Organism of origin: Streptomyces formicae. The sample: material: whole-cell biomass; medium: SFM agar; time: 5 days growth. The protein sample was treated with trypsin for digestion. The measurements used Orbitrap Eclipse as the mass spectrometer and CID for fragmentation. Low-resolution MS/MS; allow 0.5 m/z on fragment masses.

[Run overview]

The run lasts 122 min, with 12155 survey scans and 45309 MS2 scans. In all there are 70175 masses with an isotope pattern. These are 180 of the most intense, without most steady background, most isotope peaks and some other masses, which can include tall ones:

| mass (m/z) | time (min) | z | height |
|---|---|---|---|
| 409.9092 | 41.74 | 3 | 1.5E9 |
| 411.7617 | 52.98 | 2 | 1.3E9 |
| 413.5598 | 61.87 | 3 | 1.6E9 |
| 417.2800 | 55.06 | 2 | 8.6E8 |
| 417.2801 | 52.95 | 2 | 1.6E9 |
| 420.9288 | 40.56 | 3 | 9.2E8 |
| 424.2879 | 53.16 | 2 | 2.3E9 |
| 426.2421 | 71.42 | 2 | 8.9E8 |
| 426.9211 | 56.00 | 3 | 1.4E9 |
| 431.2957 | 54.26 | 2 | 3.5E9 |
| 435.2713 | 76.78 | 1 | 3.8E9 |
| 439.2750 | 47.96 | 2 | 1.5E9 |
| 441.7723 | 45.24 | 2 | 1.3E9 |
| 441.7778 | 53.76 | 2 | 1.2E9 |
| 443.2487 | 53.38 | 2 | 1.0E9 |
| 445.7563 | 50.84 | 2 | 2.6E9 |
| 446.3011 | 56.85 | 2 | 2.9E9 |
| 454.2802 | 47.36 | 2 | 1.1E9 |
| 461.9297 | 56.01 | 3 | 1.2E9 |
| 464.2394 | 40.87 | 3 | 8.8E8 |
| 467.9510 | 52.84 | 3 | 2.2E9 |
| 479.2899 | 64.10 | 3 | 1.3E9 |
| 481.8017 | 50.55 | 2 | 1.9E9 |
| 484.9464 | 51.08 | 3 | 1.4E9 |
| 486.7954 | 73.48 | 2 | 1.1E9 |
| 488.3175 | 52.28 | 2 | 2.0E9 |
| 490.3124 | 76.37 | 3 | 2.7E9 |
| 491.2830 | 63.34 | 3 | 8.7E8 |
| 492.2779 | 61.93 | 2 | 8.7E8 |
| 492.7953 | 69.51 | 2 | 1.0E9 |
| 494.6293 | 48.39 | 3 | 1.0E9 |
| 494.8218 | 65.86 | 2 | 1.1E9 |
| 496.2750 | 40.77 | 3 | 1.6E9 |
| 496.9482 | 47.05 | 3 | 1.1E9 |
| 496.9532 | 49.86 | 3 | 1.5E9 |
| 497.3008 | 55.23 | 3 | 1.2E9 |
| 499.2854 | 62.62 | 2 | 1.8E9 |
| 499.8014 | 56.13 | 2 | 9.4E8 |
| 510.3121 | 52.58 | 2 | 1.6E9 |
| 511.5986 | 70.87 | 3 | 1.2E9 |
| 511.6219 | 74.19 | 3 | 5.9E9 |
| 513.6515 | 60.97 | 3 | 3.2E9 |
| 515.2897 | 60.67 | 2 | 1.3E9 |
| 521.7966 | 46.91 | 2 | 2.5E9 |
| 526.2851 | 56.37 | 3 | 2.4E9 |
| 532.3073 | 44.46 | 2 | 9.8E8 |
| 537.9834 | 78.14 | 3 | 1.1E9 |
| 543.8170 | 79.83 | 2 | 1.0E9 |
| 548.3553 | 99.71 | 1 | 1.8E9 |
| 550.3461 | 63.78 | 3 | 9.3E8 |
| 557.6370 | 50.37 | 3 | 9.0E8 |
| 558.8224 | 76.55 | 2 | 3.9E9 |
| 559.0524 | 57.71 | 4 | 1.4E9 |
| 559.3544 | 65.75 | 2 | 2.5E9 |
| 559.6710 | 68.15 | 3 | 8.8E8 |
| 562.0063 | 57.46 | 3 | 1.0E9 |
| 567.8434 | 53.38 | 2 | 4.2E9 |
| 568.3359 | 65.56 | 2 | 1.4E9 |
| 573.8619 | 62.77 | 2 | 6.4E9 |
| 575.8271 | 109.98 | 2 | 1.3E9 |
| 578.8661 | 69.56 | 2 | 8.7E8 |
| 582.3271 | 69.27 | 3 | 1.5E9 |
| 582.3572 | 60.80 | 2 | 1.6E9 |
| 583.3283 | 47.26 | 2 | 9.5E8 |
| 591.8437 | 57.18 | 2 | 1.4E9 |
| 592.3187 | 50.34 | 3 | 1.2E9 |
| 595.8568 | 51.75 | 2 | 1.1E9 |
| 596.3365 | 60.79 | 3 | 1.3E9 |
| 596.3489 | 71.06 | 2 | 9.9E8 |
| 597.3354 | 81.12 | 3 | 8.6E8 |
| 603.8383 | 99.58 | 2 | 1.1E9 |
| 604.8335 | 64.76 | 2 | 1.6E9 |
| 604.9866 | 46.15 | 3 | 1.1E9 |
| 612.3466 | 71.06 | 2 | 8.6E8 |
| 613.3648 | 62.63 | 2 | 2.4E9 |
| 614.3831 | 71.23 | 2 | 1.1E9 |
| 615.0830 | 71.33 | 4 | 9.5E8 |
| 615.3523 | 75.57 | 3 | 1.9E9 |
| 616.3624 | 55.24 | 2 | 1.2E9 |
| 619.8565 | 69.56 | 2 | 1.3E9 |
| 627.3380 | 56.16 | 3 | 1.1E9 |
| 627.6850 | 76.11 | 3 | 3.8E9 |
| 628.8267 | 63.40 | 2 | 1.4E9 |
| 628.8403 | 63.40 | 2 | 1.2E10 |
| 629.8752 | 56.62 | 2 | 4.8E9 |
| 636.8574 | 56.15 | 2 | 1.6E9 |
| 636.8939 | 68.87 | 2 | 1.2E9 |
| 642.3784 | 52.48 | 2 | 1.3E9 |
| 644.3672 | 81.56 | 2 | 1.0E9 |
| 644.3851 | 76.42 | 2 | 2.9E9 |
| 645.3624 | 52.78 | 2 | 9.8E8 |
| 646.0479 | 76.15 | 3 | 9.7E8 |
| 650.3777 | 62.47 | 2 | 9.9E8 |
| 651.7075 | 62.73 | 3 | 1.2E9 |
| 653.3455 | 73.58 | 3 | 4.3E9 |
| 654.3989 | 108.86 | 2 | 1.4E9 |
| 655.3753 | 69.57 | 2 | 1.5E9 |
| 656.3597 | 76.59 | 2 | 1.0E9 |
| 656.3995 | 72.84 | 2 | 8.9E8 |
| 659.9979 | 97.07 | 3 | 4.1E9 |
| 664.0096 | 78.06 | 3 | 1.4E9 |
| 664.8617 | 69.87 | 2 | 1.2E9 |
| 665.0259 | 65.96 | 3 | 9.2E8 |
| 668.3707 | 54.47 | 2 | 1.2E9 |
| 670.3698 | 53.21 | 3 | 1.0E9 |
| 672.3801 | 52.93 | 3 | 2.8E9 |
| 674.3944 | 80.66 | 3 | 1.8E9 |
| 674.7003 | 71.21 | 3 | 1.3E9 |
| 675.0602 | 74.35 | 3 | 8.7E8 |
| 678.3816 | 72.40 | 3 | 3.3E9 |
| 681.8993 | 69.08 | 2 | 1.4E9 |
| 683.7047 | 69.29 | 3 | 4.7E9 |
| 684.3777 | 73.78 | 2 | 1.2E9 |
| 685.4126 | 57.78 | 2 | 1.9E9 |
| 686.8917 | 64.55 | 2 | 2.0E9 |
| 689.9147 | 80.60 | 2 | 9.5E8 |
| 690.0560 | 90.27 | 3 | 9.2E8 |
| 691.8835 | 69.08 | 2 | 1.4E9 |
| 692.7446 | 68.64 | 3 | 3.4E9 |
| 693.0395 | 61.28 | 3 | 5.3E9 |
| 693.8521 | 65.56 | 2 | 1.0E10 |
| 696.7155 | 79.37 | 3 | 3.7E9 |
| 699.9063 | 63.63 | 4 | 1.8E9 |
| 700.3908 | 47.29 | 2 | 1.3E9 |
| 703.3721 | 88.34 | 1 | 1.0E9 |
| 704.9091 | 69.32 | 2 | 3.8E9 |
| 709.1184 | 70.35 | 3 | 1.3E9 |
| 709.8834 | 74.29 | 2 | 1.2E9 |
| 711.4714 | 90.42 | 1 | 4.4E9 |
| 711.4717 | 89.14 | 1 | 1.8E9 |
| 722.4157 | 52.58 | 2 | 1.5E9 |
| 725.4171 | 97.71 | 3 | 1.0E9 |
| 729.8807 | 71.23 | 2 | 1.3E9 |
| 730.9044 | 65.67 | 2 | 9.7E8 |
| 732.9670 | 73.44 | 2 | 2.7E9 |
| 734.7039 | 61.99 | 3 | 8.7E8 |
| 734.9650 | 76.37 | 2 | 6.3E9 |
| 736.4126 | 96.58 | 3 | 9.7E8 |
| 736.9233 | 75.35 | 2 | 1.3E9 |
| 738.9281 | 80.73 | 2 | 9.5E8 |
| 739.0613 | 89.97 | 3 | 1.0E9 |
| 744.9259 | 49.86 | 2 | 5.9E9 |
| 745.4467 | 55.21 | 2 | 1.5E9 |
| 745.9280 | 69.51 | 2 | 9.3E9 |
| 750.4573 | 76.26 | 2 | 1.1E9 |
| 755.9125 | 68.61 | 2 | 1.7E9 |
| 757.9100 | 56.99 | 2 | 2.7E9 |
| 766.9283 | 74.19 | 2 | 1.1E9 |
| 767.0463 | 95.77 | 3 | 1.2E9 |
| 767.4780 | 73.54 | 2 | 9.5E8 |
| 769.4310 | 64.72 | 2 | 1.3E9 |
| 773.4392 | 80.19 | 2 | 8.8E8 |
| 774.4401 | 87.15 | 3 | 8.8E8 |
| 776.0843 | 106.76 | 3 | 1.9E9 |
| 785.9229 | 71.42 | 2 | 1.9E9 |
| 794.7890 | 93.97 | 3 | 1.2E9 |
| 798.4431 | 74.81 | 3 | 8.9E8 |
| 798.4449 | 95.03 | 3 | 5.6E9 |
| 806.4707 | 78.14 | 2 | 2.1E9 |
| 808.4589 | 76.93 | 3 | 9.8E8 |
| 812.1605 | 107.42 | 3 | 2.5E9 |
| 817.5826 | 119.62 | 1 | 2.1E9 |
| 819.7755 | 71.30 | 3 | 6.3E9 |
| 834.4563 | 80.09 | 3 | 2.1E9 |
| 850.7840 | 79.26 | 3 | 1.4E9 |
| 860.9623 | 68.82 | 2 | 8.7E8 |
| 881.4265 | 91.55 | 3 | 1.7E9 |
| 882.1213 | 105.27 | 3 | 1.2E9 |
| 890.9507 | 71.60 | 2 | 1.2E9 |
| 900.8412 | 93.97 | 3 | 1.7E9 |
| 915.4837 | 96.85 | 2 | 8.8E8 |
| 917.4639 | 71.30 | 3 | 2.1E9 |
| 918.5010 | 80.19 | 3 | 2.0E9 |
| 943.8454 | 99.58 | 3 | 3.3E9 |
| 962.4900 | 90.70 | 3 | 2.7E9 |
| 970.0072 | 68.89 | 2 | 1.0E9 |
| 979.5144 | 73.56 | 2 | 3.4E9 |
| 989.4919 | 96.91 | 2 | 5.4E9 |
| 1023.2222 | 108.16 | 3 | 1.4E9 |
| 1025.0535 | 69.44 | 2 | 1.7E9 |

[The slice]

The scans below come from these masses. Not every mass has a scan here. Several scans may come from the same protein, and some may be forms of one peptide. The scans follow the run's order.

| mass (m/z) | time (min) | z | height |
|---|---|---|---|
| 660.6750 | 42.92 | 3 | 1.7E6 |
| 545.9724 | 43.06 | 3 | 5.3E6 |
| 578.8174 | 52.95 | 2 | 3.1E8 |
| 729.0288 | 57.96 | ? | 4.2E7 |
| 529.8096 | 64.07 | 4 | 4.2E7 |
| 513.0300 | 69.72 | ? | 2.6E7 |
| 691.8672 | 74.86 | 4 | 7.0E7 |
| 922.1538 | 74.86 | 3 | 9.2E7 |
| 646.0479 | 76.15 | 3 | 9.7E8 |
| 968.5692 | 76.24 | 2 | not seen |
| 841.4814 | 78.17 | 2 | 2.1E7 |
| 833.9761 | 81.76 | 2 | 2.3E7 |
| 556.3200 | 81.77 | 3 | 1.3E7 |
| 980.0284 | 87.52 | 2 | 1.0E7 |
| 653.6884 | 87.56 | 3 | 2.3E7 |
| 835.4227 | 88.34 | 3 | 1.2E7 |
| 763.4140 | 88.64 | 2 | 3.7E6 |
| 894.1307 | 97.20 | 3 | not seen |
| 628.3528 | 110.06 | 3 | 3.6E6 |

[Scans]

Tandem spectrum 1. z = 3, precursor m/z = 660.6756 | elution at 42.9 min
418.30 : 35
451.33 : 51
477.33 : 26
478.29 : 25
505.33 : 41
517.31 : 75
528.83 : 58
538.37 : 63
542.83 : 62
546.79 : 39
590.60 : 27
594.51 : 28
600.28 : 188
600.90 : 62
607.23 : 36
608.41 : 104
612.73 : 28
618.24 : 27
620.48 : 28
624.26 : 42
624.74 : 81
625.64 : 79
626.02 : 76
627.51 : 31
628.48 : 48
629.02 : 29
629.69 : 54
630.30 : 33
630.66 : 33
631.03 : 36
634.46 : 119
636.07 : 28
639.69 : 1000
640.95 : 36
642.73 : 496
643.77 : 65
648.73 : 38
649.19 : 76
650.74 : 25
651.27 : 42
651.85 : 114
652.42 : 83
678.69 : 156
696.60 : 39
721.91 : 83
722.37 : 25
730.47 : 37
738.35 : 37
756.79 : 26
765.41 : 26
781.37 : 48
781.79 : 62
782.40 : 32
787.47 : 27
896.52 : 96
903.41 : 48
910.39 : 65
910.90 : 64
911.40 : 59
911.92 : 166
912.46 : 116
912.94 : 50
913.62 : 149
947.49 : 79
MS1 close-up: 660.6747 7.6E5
Fragment ions:
y1: 451.33
y2: 538.37
y3: 652.42
y4: 781.37
y5: 896.52
y6(2+): 517.31
b1: 418.30
b2: 505.33
b4: 730.47
b5: 787.47
b6: 947.49
b8(2+): 600.28
b10(2+): 721.91
y3-H2O: 634.46
a2: 477.33
Proposed sequence: [TMTpro]-ISPQGC[Carbamidomethyl]HDENSK[TMTpro]
Confidence: near certain

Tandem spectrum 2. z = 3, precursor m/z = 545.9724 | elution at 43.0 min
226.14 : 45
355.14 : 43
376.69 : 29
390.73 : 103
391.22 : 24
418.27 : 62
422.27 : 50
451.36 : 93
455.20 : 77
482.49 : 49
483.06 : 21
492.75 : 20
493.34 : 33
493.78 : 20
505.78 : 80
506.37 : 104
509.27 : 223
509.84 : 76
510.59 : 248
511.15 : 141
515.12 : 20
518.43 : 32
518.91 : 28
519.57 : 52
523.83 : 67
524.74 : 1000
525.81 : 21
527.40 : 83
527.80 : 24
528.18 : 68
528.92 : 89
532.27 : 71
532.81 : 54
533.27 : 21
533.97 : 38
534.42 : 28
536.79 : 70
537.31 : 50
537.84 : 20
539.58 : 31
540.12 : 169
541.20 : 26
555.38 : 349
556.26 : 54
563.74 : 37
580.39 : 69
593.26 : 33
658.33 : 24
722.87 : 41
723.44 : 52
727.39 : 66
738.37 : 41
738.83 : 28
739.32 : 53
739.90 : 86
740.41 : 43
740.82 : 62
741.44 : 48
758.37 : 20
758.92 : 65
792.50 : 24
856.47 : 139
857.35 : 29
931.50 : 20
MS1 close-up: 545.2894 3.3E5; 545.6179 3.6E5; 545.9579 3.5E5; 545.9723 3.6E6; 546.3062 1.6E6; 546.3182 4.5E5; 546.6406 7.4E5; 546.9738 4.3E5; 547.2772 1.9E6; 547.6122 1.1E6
Fragment ions:
y1: 451.36
y2: 580.39
y3: 727.39
y4: 856.47
y5(2+): 492.75
b1: 418.27
b2: 555.38
b4(2+): 390.73
b6(2+): 528.92
a2: 527.40
precursor-H2O(3+): 540.12
b2 isotope: 556.26
y4 isotope: 857.35
Proposed sequence: [TMTpro]-IHPQEM[Oxidation]EK[TMTpro]
Confidence: near certain

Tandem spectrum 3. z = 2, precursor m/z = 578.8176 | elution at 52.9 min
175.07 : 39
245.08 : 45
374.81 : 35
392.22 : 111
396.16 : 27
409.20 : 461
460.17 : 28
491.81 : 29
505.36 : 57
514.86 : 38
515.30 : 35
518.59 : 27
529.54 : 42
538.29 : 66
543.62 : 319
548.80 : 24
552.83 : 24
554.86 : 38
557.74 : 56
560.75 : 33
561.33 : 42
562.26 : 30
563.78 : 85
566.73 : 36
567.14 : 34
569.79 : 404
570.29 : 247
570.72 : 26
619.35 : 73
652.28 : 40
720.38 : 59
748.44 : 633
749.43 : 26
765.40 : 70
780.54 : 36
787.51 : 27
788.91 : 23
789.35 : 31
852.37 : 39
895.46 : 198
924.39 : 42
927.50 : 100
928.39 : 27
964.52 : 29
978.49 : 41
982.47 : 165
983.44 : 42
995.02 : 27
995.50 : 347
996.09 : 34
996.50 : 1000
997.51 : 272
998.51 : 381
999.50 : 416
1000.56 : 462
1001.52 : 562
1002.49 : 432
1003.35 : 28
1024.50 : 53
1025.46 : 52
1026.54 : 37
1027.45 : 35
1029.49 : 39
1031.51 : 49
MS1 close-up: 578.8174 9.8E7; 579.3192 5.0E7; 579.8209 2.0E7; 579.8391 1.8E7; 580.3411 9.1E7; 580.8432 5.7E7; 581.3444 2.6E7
Fragment ions:
y1: 175.07
y3: 409.20
y4: 538.29
y5: 652.28
y6: 765.40
b1: 392.22
b2: 505.36
b3: 619.35
b4: 748.44
b5: 895.46
b6: 982.47
y2-NH3: 245.08
b6-H2O: 964.52
a4: 720.38
precursor-H2O(2+): 569.79
b4 isotope: 749.43
b6 isotope: 983.44
Proposed sequence: [TMTpro]-SINEFSR
Confidence: near certain

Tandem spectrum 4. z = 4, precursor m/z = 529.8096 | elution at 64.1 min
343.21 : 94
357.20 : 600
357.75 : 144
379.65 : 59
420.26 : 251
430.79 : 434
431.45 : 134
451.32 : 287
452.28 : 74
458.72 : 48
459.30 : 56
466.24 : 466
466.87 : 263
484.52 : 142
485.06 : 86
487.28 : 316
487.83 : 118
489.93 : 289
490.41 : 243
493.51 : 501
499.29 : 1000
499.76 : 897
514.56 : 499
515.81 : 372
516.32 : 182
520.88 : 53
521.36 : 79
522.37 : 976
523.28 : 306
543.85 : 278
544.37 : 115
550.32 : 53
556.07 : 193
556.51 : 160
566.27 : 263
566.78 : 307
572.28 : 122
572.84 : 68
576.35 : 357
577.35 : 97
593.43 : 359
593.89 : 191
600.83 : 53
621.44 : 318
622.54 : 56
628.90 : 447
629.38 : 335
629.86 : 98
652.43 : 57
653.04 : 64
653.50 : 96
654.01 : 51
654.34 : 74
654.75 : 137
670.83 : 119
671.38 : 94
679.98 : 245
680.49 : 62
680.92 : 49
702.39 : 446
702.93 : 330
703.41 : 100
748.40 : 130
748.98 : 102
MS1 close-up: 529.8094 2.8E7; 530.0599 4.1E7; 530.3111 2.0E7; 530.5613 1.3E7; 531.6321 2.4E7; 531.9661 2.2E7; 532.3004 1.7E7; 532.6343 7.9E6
Fragment ions:
y1: 451.32
y2: 522.37
y3: 621.44
y7(2+): 487.28
y8(2+): 543.85
y9(2+): 593.43
y10(2+): 628.90
y11(2+): 702.39
y12(3+): 514.56
b1: 420.26
b3: 576.35
b6(2+): 466.24
b8(2+): 572.28
b9(2+): 600.83
b11(2+): 679.98
b12(2+): 748.40
y1 isotope: 452.28
y2 isotope: 523.28
b3 isotope: 577.35
y3 isotope: 622.54
Proposed sequence: [TMTpro]-DGVHFAVIGGTHVAK[TMTpro]
Confidence: near certain

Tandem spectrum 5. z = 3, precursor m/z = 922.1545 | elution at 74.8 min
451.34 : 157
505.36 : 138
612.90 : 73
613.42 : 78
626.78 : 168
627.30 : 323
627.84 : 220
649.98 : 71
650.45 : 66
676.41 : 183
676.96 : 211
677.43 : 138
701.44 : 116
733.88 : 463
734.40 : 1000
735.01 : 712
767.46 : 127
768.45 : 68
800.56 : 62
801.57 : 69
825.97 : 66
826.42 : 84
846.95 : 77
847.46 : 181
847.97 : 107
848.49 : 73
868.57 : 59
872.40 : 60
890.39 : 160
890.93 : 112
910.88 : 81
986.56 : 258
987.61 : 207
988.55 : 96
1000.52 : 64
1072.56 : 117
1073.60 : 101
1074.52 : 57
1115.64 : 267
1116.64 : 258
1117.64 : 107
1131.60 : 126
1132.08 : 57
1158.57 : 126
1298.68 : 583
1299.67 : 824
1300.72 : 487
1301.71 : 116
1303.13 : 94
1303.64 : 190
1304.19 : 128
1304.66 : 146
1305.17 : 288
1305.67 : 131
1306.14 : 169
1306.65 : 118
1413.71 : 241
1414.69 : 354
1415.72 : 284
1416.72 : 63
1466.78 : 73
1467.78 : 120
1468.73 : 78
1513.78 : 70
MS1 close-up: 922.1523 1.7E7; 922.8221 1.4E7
Fragment ions:
y1: 451.34
y4: 767.46
y5: 868.57
y7: 1072.56
y9: 1298.68
y10: 1413.71
y13(2+): 890.39
b2: 505.36
b4: 701.44
b5: 800.56
b7: 986.56
b8: 1115.64
b9(2+): 627.30
b10(2+): 676.41
b11: 1466.78
b11(2+): 733.88
b13(2+): 846.95
y4 isotope: 768.45
b7 isotope: 987.61
Proposed sequence: [TMTpro]-SIPVVADEHVDPEFGTGC[Carbamidomethyl]VK[TMTpro]
Confidence: near certain

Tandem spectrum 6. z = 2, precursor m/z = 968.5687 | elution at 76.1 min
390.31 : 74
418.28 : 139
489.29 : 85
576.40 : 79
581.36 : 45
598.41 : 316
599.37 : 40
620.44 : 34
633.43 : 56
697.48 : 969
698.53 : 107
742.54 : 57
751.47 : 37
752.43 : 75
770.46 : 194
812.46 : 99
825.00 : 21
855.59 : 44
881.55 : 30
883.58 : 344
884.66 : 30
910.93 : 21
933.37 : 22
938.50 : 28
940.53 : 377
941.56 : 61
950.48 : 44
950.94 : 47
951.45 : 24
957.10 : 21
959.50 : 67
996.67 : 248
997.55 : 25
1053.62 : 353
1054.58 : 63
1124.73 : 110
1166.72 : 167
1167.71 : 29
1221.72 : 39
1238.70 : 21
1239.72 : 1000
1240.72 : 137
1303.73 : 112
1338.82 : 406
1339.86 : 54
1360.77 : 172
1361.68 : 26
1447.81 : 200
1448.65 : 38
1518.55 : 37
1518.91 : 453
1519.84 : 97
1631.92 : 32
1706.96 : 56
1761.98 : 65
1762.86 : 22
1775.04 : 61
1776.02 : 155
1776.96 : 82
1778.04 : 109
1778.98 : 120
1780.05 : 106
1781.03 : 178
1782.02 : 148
Fragment ions:
y5: 598.41
y6: 697.48
y7: 812.46
y9: 940.53
y10: 1053.62
y11: 1166.72
y12: 1303.73
y13: 1360.77
y14: 1447.81
y15: 1518.91
b1: 418.28
b2: 489.29
b3: 576.40
b4: 633.43
b5: 770.46
b7: 996.67
b9: 1124.73
b10: 1239.72
b10(2+): 620.44
b11: 1338.82
b14(2+): 825.00
b15: 1761.98
b15(2+): 881.55
y5-NH3: 581.36
b5-H2O: 752.43
b10-H2O: 1221.72
b14-NH3: 1631.92
a1: 390.31
a5: 742.54
a6: 855.59
b6 or y8: 883.58
precursor-H2O(2+): 959.50
y5 isotope: 599.37
y6 isotope: 698.53
y9 isotope: 941.56
b7 isotope: 997.55
y10 isotope: 1054.58
y11 isotope: 1167.71
b10 isotope: 1240.72
b11 isotope: 1339.86
y13 isotope: 1361.68
y14 isotope: 1448.65
y15 isotope: 1519.84
b15 isotope: 1762.86
Proposed sequence: [TMTpro]-IASGHLLGADVPVNLR
Confidence: near certain

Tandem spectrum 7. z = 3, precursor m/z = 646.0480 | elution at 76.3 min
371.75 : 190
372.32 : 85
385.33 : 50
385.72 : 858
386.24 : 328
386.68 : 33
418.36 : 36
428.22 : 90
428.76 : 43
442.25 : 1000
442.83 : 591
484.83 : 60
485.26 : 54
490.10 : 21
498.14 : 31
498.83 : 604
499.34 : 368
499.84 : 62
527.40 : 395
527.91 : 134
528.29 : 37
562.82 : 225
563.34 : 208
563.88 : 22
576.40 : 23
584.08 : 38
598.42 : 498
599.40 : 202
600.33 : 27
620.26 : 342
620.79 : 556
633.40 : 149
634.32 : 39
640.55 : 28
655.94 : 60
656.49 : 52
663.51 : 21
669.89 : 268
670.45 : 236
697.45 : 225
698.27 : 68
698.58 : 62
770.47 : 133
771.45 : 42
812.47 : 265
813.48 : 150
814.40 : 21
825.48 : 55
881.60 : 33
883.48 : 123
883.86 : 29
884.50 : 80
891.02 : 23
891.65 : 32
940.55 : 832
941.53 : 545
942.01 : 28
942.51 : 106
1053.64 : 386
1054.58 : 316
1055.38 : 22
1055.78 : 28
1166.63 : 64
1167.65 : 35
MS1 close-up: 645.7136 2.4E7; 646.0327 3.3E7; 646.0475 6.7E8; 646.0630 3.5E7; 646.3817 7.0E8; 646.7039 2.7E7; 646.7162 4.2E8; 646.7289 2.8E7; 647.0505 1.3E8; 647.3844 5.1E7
Same neutral mass as scan 6, in a different charge state and at about the same time. Recurring here: that scan's b5, b10(2+), b15(2+), y5, y6, y7, y9 and y11.
Fragment ions:
y5: 598.42
y6: 697.45
y7: 812.47
y9: 940.55
y11: 1166.63
y11(2+): 584.08
b1: 418.36
b3: 576.40
b4: 633.40
b5: 770.47
b5(2+): 385.72
b7(2+): 498.83
b9(2+): 562.82
b10(2+): 620.79
b11(2+): 669.89
b15(2+): 881.60
y8(2+) or b6(2+): 442.25
y10(2+) or b8(2+): 527.40
y8 or b6: 883.48
y10 or b8: 1053.64
y5 isotope: 599.40
b4 isotope: 634.32
y6 isotope: 698.27
b5 isotope: 771.45
y7 isotope: 813.48
y9 isotope: 941.53
y11 isotope: 1167.65
Proposed sequence: [TMTpro]-IASGHLLGADVPVNLR
Confidence: near certain

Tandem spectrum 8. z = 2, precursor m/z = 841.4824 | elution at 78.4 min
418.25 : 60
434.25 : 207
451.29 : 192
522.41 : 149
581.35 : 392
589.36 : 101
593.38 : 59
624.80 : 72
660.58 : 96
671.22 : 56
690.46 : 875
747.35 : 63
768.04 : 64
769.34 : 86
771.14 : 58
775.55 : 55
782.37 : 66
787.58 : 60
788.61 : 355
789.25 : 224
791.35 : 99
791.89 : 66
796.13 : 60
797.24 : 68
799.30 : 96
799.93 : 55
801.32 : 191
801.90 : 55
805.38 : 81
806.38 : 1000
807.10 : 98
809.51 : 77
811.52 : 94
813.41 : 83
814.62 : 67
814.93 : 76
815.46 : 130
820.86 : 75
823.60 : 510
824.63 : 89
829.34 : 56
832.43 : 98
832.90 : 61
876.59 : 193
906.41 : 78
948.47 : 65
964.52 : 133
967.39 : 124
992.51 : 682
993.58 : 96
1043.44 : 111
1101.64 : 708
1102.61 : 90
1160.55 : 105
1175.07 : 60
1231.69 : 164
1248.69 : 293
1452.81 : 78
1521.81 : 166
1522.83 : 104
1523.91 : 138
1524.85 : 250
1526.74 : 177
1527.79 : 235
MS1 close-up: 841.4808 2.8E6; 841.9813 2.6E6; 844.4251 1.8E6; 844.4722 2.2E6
Fragment ions:
y1: 451.29
y2: 522.41
y3: 593.38
y4: 690.46
y5: 876.59
y7: 1101.64
y8: 1248.69
y8(2+): 624.80
b1: 434.25
b2: 581.35
b4: 806.38
b5: 992.51
b7: 1160.55
b8: 1231.69
a5: 964.52
precursor-H2O(2+): 832.43
b5 isotope: 993.58
y7 isotope: 1102.61
Proposed sequence: [TMTpro]-EFPQWPAAK[TMTpro]
Confidence: near certain

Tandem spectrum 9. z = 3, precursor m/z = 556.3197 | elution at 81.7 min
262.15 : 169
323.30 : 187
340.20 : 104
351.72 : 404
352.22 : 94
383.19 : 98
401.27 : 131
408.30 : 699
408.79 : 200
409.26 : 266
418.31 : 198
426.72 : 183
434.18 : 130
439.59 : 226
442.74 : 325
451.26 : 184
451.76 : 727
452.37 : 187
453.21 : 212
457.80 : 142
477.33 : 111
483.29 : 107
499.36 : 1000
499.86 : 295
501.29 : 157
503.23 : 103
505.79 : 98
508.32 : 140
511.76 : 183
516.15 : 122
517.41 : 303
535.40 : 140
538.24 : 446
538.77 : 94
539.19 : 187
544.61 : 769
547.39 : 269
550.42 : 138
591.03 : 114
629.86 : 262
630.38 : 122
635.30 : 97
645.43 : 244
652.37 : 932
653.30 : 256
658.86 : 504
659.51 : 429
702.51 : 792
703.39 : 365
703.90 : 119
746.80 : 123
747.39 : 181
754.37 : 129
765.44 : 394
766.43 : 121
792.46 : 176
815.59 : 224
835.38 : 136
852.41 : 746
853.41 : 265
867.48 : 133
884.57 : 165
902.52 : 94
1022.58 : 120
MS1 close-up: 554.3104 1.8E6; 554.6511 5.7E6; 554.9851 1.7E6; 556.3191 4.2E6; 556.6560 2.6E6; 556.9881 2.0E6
Relative to scan 3, this peptide measures about 510.32 Da heavier. Shared peaks include that scan's y3, y4, y5 and y6. Moved by the same mass: scan 3's b1 to 902.52 (b6 here).
Fragment ions:
y2: 262.15
y3: 409.26
y4: 538.24
y5: 652.37
y6: 765.44
y6(2+): 383.19
y7: 852.41
y7(2+): 426.72
y8(2+): 483.29
y9: 1022.58
y9(2+): 511.76
b1: 418.31
b2: 517.41
b3: 645.43
b4: 702.51
b5: 815.59
b6: 902.52
b6(2+): 451.76
b7(2+): 508.32
b9(2+): 629.86
b10(2+): 703.90
y5-NH3: 635.30
b6-H2O: 884.57
b6-H2O(2+): 442.74
b2-H2O or b7-H2O(2+): 499.36
precursor-H2O(3+): 550.42
y5 isotope: 653.30
b4 isotope: 703.39
y6 isotope: 766.43
y7 isotope: 853.41
Proposed sequence: [TMTpro]-IVQGLSINEFSR
Confidence: near certain

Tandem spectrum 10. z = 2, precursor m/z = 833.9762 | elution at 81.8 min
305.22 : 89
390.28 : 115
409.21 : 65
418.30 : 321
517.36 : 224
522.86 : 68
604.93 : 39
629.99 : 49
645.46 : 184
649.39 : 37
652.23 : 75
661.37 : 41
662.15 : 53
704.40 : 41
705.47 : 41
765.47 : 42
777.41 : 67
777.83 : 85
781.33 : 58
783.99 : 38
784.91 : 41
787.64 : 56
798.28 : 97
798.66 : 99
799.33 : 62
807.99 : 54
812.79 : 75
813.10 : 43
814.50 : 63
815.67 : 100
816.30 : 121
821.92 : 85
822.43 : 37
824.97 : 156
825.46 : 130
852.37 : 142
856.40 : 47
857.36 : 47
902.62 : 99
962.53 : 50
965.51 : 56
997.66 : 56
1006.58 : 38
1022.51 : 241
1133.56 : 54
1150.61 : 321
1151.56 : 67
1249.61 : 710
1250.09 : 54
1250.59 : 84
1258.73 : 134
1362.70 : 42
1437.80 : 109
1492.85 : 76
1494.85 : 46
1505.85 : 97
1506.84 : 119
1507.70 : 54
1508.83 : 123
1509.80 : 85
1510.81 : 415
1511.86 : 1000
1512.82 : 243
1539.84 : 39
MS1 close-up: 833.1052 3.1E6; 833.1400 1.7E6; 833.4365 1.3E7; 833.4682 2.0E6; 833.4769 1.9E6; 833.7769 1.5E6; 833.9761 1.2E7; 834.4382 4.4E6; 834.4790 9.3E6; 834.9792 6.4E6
The same neutral mass as scan 9, at another charge and at about the same time. Recurring here: that scan's b3, b5, b6, y3, y5, y6, y7 and y9.
Fragment ions:
y3: 409.21
y5: 652.23
y6: 765.47
y7: 852.37
y8: 965.51
y9: 1022.51
y10: 1150.61
y11: 1249.61
b1: 418.30
b2: 517.36
b3: 645.46
b5: 815.67
b6: 902.62
b9: 1258.73
b11: 1492.85
y10-NH3: 1133.56
b7-H2O: 997.66
a1: 390.28
a5: 787.64
precursor-H2O(2+): 824.97
y10 isotope: 1151.56
Proposed sequence: [TMTpro]-IVQGLSINEFSR
Confidence: near certain

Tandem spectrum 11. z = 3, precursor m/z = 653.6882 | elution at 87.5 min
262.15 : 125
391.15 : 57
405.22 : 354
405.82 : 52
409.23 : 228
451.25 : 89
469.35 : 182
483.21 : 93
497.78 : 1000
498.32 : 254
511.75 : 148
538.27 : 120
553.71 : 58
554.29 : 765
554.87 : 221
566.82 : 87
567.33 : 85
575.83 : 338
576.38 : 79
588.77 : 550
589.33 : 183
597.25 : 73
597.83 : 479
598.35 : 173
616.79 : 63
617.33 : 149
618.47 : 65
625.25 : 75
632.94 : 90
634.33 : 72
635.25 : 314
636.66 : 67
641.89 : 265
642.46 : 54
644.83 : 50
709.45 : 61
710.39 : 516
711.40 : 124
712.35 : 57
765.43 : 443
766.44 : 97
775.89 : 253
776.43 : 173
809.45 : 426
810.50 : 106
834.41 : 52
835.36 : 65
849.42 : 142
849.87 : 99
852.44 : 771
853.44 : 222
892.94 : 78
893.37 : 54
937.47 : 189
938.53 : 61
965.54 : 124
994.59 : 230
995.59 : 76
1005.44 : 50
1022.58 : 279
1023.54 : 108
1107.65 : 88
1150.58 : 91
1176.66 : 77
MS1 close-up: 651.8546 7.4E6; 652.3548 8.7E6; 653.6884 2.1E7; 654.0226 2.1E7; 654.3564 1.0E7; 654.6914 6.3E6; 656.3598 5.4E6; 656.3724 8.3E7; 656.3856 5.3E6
Against scan 10, the neutral mass is about 292.10 Da heavier. Recurring here: that scan's y3, y6, y7, y8, y9 and y10. Shifted by that mass: scan 10's b1 to 710.39 (b3 here), b2 to 809.45 (b4 here), b3 to 937.47 (b5 here), b5 to 1107.65 (b7 here).
Fragment ions:
y2: 262.15
y3: 409.23
y4: 538.27
y6: 765.43
y7: 852.44
y8: 965.54
y8(2+): 483.21
y9: 1022.58
y9(2+): 511.75
y10: 1150.58
y10(2+): 575.83
y11(2+): 625.25
b2: 597.25
b3: 710.39
b4: 809.45
b4(2+): 405.22
b5: 937.47
b6: 994.59
b6(2+): 497.78
b7: 1107.65
b7(2+): 554.29
b8(2+): 597.83
b11(2+): 775.89
b12(2+): 849.42
b13(2+): 892.94
y3-H2O: 391.15
y5-H2O: 634.33
y5-NH3: 635.25
y7-H2O: 834.41
y7-NH3: 835.36
y10-H2O(2+): 566.82
b8-H2O: 1176.66
b8-H2O(2+): 588.77
y6 isotope: 766.44
b4 isotope: 810.50
y7 isotope: 853.44
b5 isotope: 938.53
b6 isotope: 995.59
y9 isotope: 1023.54
Proposed sequence: [TMTpro]-YEIVQGLSINEFSR
Confidence: near certain

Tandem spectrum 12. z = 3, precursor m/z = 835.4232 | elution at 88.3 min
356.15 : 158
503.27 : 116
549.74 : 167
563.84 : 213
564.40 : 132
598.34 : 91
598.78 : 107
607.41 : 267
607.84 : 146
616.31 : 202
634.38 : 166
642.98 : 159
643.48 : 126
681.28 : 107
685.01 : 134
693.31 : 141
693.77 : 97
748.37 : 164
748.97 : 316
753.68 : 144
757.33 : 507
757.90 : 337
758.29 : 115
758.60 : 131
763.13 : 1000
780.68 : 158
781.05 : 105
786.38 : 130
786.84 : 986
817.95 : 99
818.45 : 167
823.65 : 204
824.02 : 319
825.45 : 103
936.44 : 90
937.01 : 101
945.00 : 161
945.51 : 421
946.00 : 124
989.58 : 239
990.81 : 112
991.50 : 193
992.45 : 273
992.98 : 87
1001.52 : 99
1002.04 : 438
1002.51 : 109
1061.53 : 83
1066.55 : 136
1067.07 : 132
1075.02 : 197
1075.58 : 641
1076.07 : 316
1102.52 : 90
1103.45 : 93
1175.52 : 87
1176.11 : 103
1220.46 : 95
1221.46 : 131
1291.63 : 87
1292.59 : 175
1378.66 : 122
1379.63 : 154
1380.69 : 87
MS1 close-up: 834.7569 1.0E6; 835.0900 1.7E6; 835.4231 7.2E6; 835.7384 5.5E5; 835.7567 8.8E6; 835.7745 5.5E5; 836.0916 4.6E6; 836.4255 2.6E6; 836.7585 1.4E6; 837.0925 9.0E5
Fragment ions:
y3: 356.15
y4: 503.27
y5: 616.31
y8: 991.50
y10: 1220.46
y11: 1291.63
y12: 1378.66
y13(2+): 758.60
y16(2+): 937.01
b4: 818.45
b6: 989.58
b7(2+): 563.84
b8(2+): 607.41
b9(2+): 642.98
b10(2+): 693.31
b11(2+): 757.33
b14(2+): 945.00
b15(2+): 1001.52
b16(2+): 1075.02
b17(3+): 763.13
b18(3+): 786.84
Proposed sequence: [TMTpro]-LTIWGNHSATQYPDIFHAE
Confidence: near certain

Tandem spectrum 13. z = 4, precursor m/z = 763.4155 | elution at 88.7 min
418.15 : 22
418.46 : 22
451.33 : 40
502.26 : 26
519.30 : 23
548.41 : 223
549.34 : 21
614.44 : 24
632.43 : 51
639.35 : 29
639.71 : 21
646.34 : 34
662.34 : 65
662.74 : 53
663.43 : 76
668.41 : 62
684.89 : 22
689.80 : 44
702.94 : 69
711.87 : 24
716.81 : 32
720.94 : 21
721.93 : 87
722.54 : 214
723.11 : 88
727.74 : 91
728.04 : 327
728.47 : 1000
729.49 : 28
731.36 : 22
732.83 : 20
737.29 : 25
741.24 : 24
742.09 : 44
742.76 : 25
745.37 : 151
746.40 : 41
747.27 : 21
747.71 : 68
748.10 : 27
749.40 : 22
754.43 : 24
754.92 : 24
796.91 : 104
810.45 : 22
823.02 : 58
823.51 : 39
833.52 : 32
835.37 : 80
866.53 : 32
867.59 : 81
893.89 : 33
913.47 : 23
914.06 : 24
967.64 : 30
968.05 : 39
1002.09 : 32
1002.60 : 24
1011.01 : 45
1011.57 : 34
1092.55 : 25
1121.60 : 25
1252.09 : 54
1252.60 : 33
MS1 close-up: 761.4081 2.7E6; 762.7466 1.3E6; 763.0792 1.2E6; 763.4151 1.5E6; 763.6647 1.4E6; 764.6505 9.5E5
Fragment ions:
y1: 451.33
y2: 548.41
y3: 663.43
y5: 867.59
b3: 668.41
b12(2+): 823.02
b15(2+): 967.64
y2 isotope: 549.34
Proposed sequence: [TMTpro]-ESM[Oxidation]IGLRPDLVLSTTSYGFDPK[TMTpro]
Confidence: near certain

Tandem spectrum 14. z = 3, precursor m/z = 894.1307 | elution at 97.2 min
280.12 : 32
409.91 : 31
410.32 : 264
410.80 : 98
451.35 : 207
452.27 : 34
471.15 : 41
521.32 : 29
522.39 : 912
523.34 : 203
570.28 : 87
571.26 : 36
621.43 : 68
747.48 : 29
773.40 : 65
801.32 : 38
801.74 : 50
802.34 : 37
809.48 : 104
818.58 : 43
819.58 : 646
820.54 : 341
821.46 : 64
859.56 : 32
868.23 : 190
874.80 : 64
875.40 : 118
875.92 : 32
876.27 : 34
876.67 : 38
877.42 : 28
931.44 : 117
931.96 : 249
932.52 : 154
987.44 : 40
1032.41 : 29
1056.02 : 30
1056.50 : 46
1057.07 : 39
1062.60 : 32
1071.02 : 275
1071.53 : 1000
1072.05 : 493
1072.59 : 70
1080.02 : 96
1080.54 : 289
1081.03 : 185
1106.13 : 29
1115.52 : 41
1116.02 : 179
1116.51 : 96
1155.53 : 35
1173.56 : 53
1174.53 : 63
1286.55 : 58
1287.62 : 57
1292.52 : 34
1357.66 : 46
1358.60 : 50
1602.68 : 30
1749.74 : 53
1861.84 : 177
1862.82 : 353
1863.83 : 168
Fragment ions:
y1: 451.35
y2: 522.39
y3: 621.43
y5: 819.58
y5(2+): 410.32
y6: 932.52
y16(2+): 1056.02
b5: 471.15
b6: 570.28
b10: 987.44
b11: 1173.56
b12: 1286.55
b13: 1357.66
b15(2+): 801.32
b17: 1861.84
b17(2+): 931.44
b20(2+): 1080.02
b21(2+): 1116.02
y7-NH3: 1062.60
b20-H2O(2+): 1071.02
y1 isotope: 452.27
y2 isotope: 523.34
b6 isotope: 571.26
y5 isotope: 820.54
b12 isotope: 1287.62
Proposed sequence: NAADVVSDQSWLADEFIPTVAK[TMTpro]
Confidence: near certain

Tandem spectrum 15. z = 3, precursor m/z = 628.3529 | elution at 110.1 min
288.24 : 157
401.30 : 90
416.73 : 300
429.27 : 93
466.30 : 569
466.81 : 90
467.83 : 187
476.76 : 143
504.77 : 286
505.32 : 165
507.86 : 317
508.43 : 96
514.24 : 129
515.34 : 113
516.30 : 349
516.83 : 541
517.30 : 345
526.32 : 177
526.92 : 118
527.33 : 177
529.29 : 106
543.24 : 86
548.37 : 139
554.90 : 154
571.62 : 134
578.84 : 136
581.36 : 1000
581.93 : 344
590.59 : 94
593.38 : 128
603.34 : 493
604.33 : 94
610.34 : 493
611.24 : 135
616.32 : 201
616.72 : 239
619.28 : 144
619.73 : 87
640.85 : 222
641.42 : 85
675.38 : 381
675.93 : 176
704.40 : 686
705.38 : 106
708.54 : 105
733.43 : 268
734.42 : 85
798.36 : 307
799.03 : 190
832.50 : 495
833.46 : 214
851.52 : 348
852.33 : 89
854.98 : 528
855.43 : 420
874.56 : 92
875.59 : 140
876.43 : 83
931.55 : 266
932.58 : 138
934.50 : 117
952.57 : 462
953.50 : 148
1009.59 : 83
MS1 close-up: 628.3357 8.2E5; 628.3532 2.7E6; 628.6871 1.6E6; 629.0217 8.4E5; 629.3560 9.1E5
Fragment ions:
y2: 288.24
y3: 401.30
y4: 516.30
y5: 603.34
y6: 704.40
y7: 851.52
y8: 952.57
y8(2+): 476.76
y9(2+): 526.32
b4: 733.43
b5: 832.50
b6: 931.55
b7(2+): 516.83
b8(2+): 590.59
b12(2+): 798.36
b13(2+): 854.98
b7-H2O(2+): 507.86
b8-H2O(2+): 581.36
b10-H2O(2+): 675.38
y6 isotope: 705.38
b4 isotope: 734.42
b5 isotope: 833.46
y7 isotope: 852.33
b6 isotope: 932.58
y8 isotope: 953.50
Proposed sequence: [TMTpro]-ALDEVVTFTSDLIR
Confidence: near certain

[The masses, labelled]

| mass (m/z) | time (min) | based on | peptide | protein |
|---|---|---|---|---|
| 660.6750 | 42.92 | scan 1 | [TMTpro]-ISPQGC[Carbamidomethyl]HDENSK[TMTpro] | ABC transporter (Iron.B12.siderophore.hemin), periplasmic substrate-binding component (A0A291Q1L7) |
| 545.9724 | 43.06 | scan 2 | [TMTpro]-IHPQEM[Oxidation]EK[TMTpro] | valS |
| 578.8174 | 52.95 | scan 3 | [TMTpro]-SINEFSR | mdh |
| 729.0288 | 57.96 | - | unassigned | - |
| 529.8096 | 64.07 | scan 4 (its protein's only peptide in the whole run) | [TMTpro]-DGVHFAVIGGTHVAK[TMTpro] | VWFA domain-containing protein (A0A291Q8F1) (rests on one peptide) |
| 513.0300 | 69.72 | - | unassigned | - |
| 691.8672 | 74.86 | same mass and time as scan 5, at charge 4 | [TMTpro]-SIPVVADEHVDPEFGTGC[Carbamidomethyl]VK[TMTpro] | valS |
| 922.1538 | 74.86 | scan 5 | [TMTpro]-SIPVVADEHVDPEFGTGC[Carbamidomethyl]VK[TMTpro] | valS |
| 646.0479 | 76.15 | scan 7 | [TMTpro]-IASGHLLGADVPVNLR | mdh |
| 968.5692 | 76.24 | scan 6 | [TMTpro]-IASGHLLGADVPVNLR | mdh |
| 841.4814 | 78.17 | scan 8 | [TMTpro]-EFPQWPAAK[TMTpro] | ABC transporter (Iron.B12.siderophore.hemin), periplasmic substrate-binding component (A0A291Q1L7) |
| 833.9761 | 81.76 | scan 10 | [TMTpro]-IVQGLSINEFSR | mdh |
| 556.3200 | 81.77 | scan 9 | [TMTpro]-IVQGLSINEFSR | mdh |
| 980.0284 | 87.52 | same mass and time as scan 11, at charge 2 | [TMTpro]-YEIVQGLSINEFSR | mdh |
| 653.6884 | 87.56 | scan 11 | [TMTpro]-YEIVQGLSINEFSR | mdh |
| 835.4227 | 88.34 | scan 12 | [TMTpro]-LTIWGNHSATQYPDIFHAE | mdh |
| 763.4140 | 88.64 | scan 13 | [TMTpro]-ESM[Oxidation]IGLRPDLVLSTTSYGFDPK[TMTpro] | ABC transporter (Iron.B12.siderophore.hemin), periplasmic substrate-binding component (A0A291Q1L7) |
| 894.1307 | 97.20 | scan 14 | NAADVVSDQSWLADEFIPTVAK[TMTpro] | mdh |
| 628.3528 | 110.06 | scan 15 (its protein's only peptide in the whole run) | [TMTpro]-ALDEVVTFTSDLIR | Peptidase (A0A291QJU0) (rests on one peptide) |

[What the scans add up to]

- Scans 1, 8 and 13: 3 peptides of ABC transporter (Iron.B12.siderophore.hemin), periplasmic substrate-binding component (KY5_0613c, A0A291Q1L7). These scans cover residues 129-150, 168-179 and 308-316 of its 349 residues.
- Scans 2 and 5: 2 peptides of Valine--tRNA ligase (valS, A0A291Q8K4). These scans cover residues 264-283 and 392-399 of its 874 residues.
- Scans 3, 6, 7, 9, 10, 11, 12 and 14: 6 peptides of Malate dehydrogenase (mdh, A0A291QDZ5). These scans cover residues 25-40, 182-200, 205-226 and 293-306 of its 329 residues.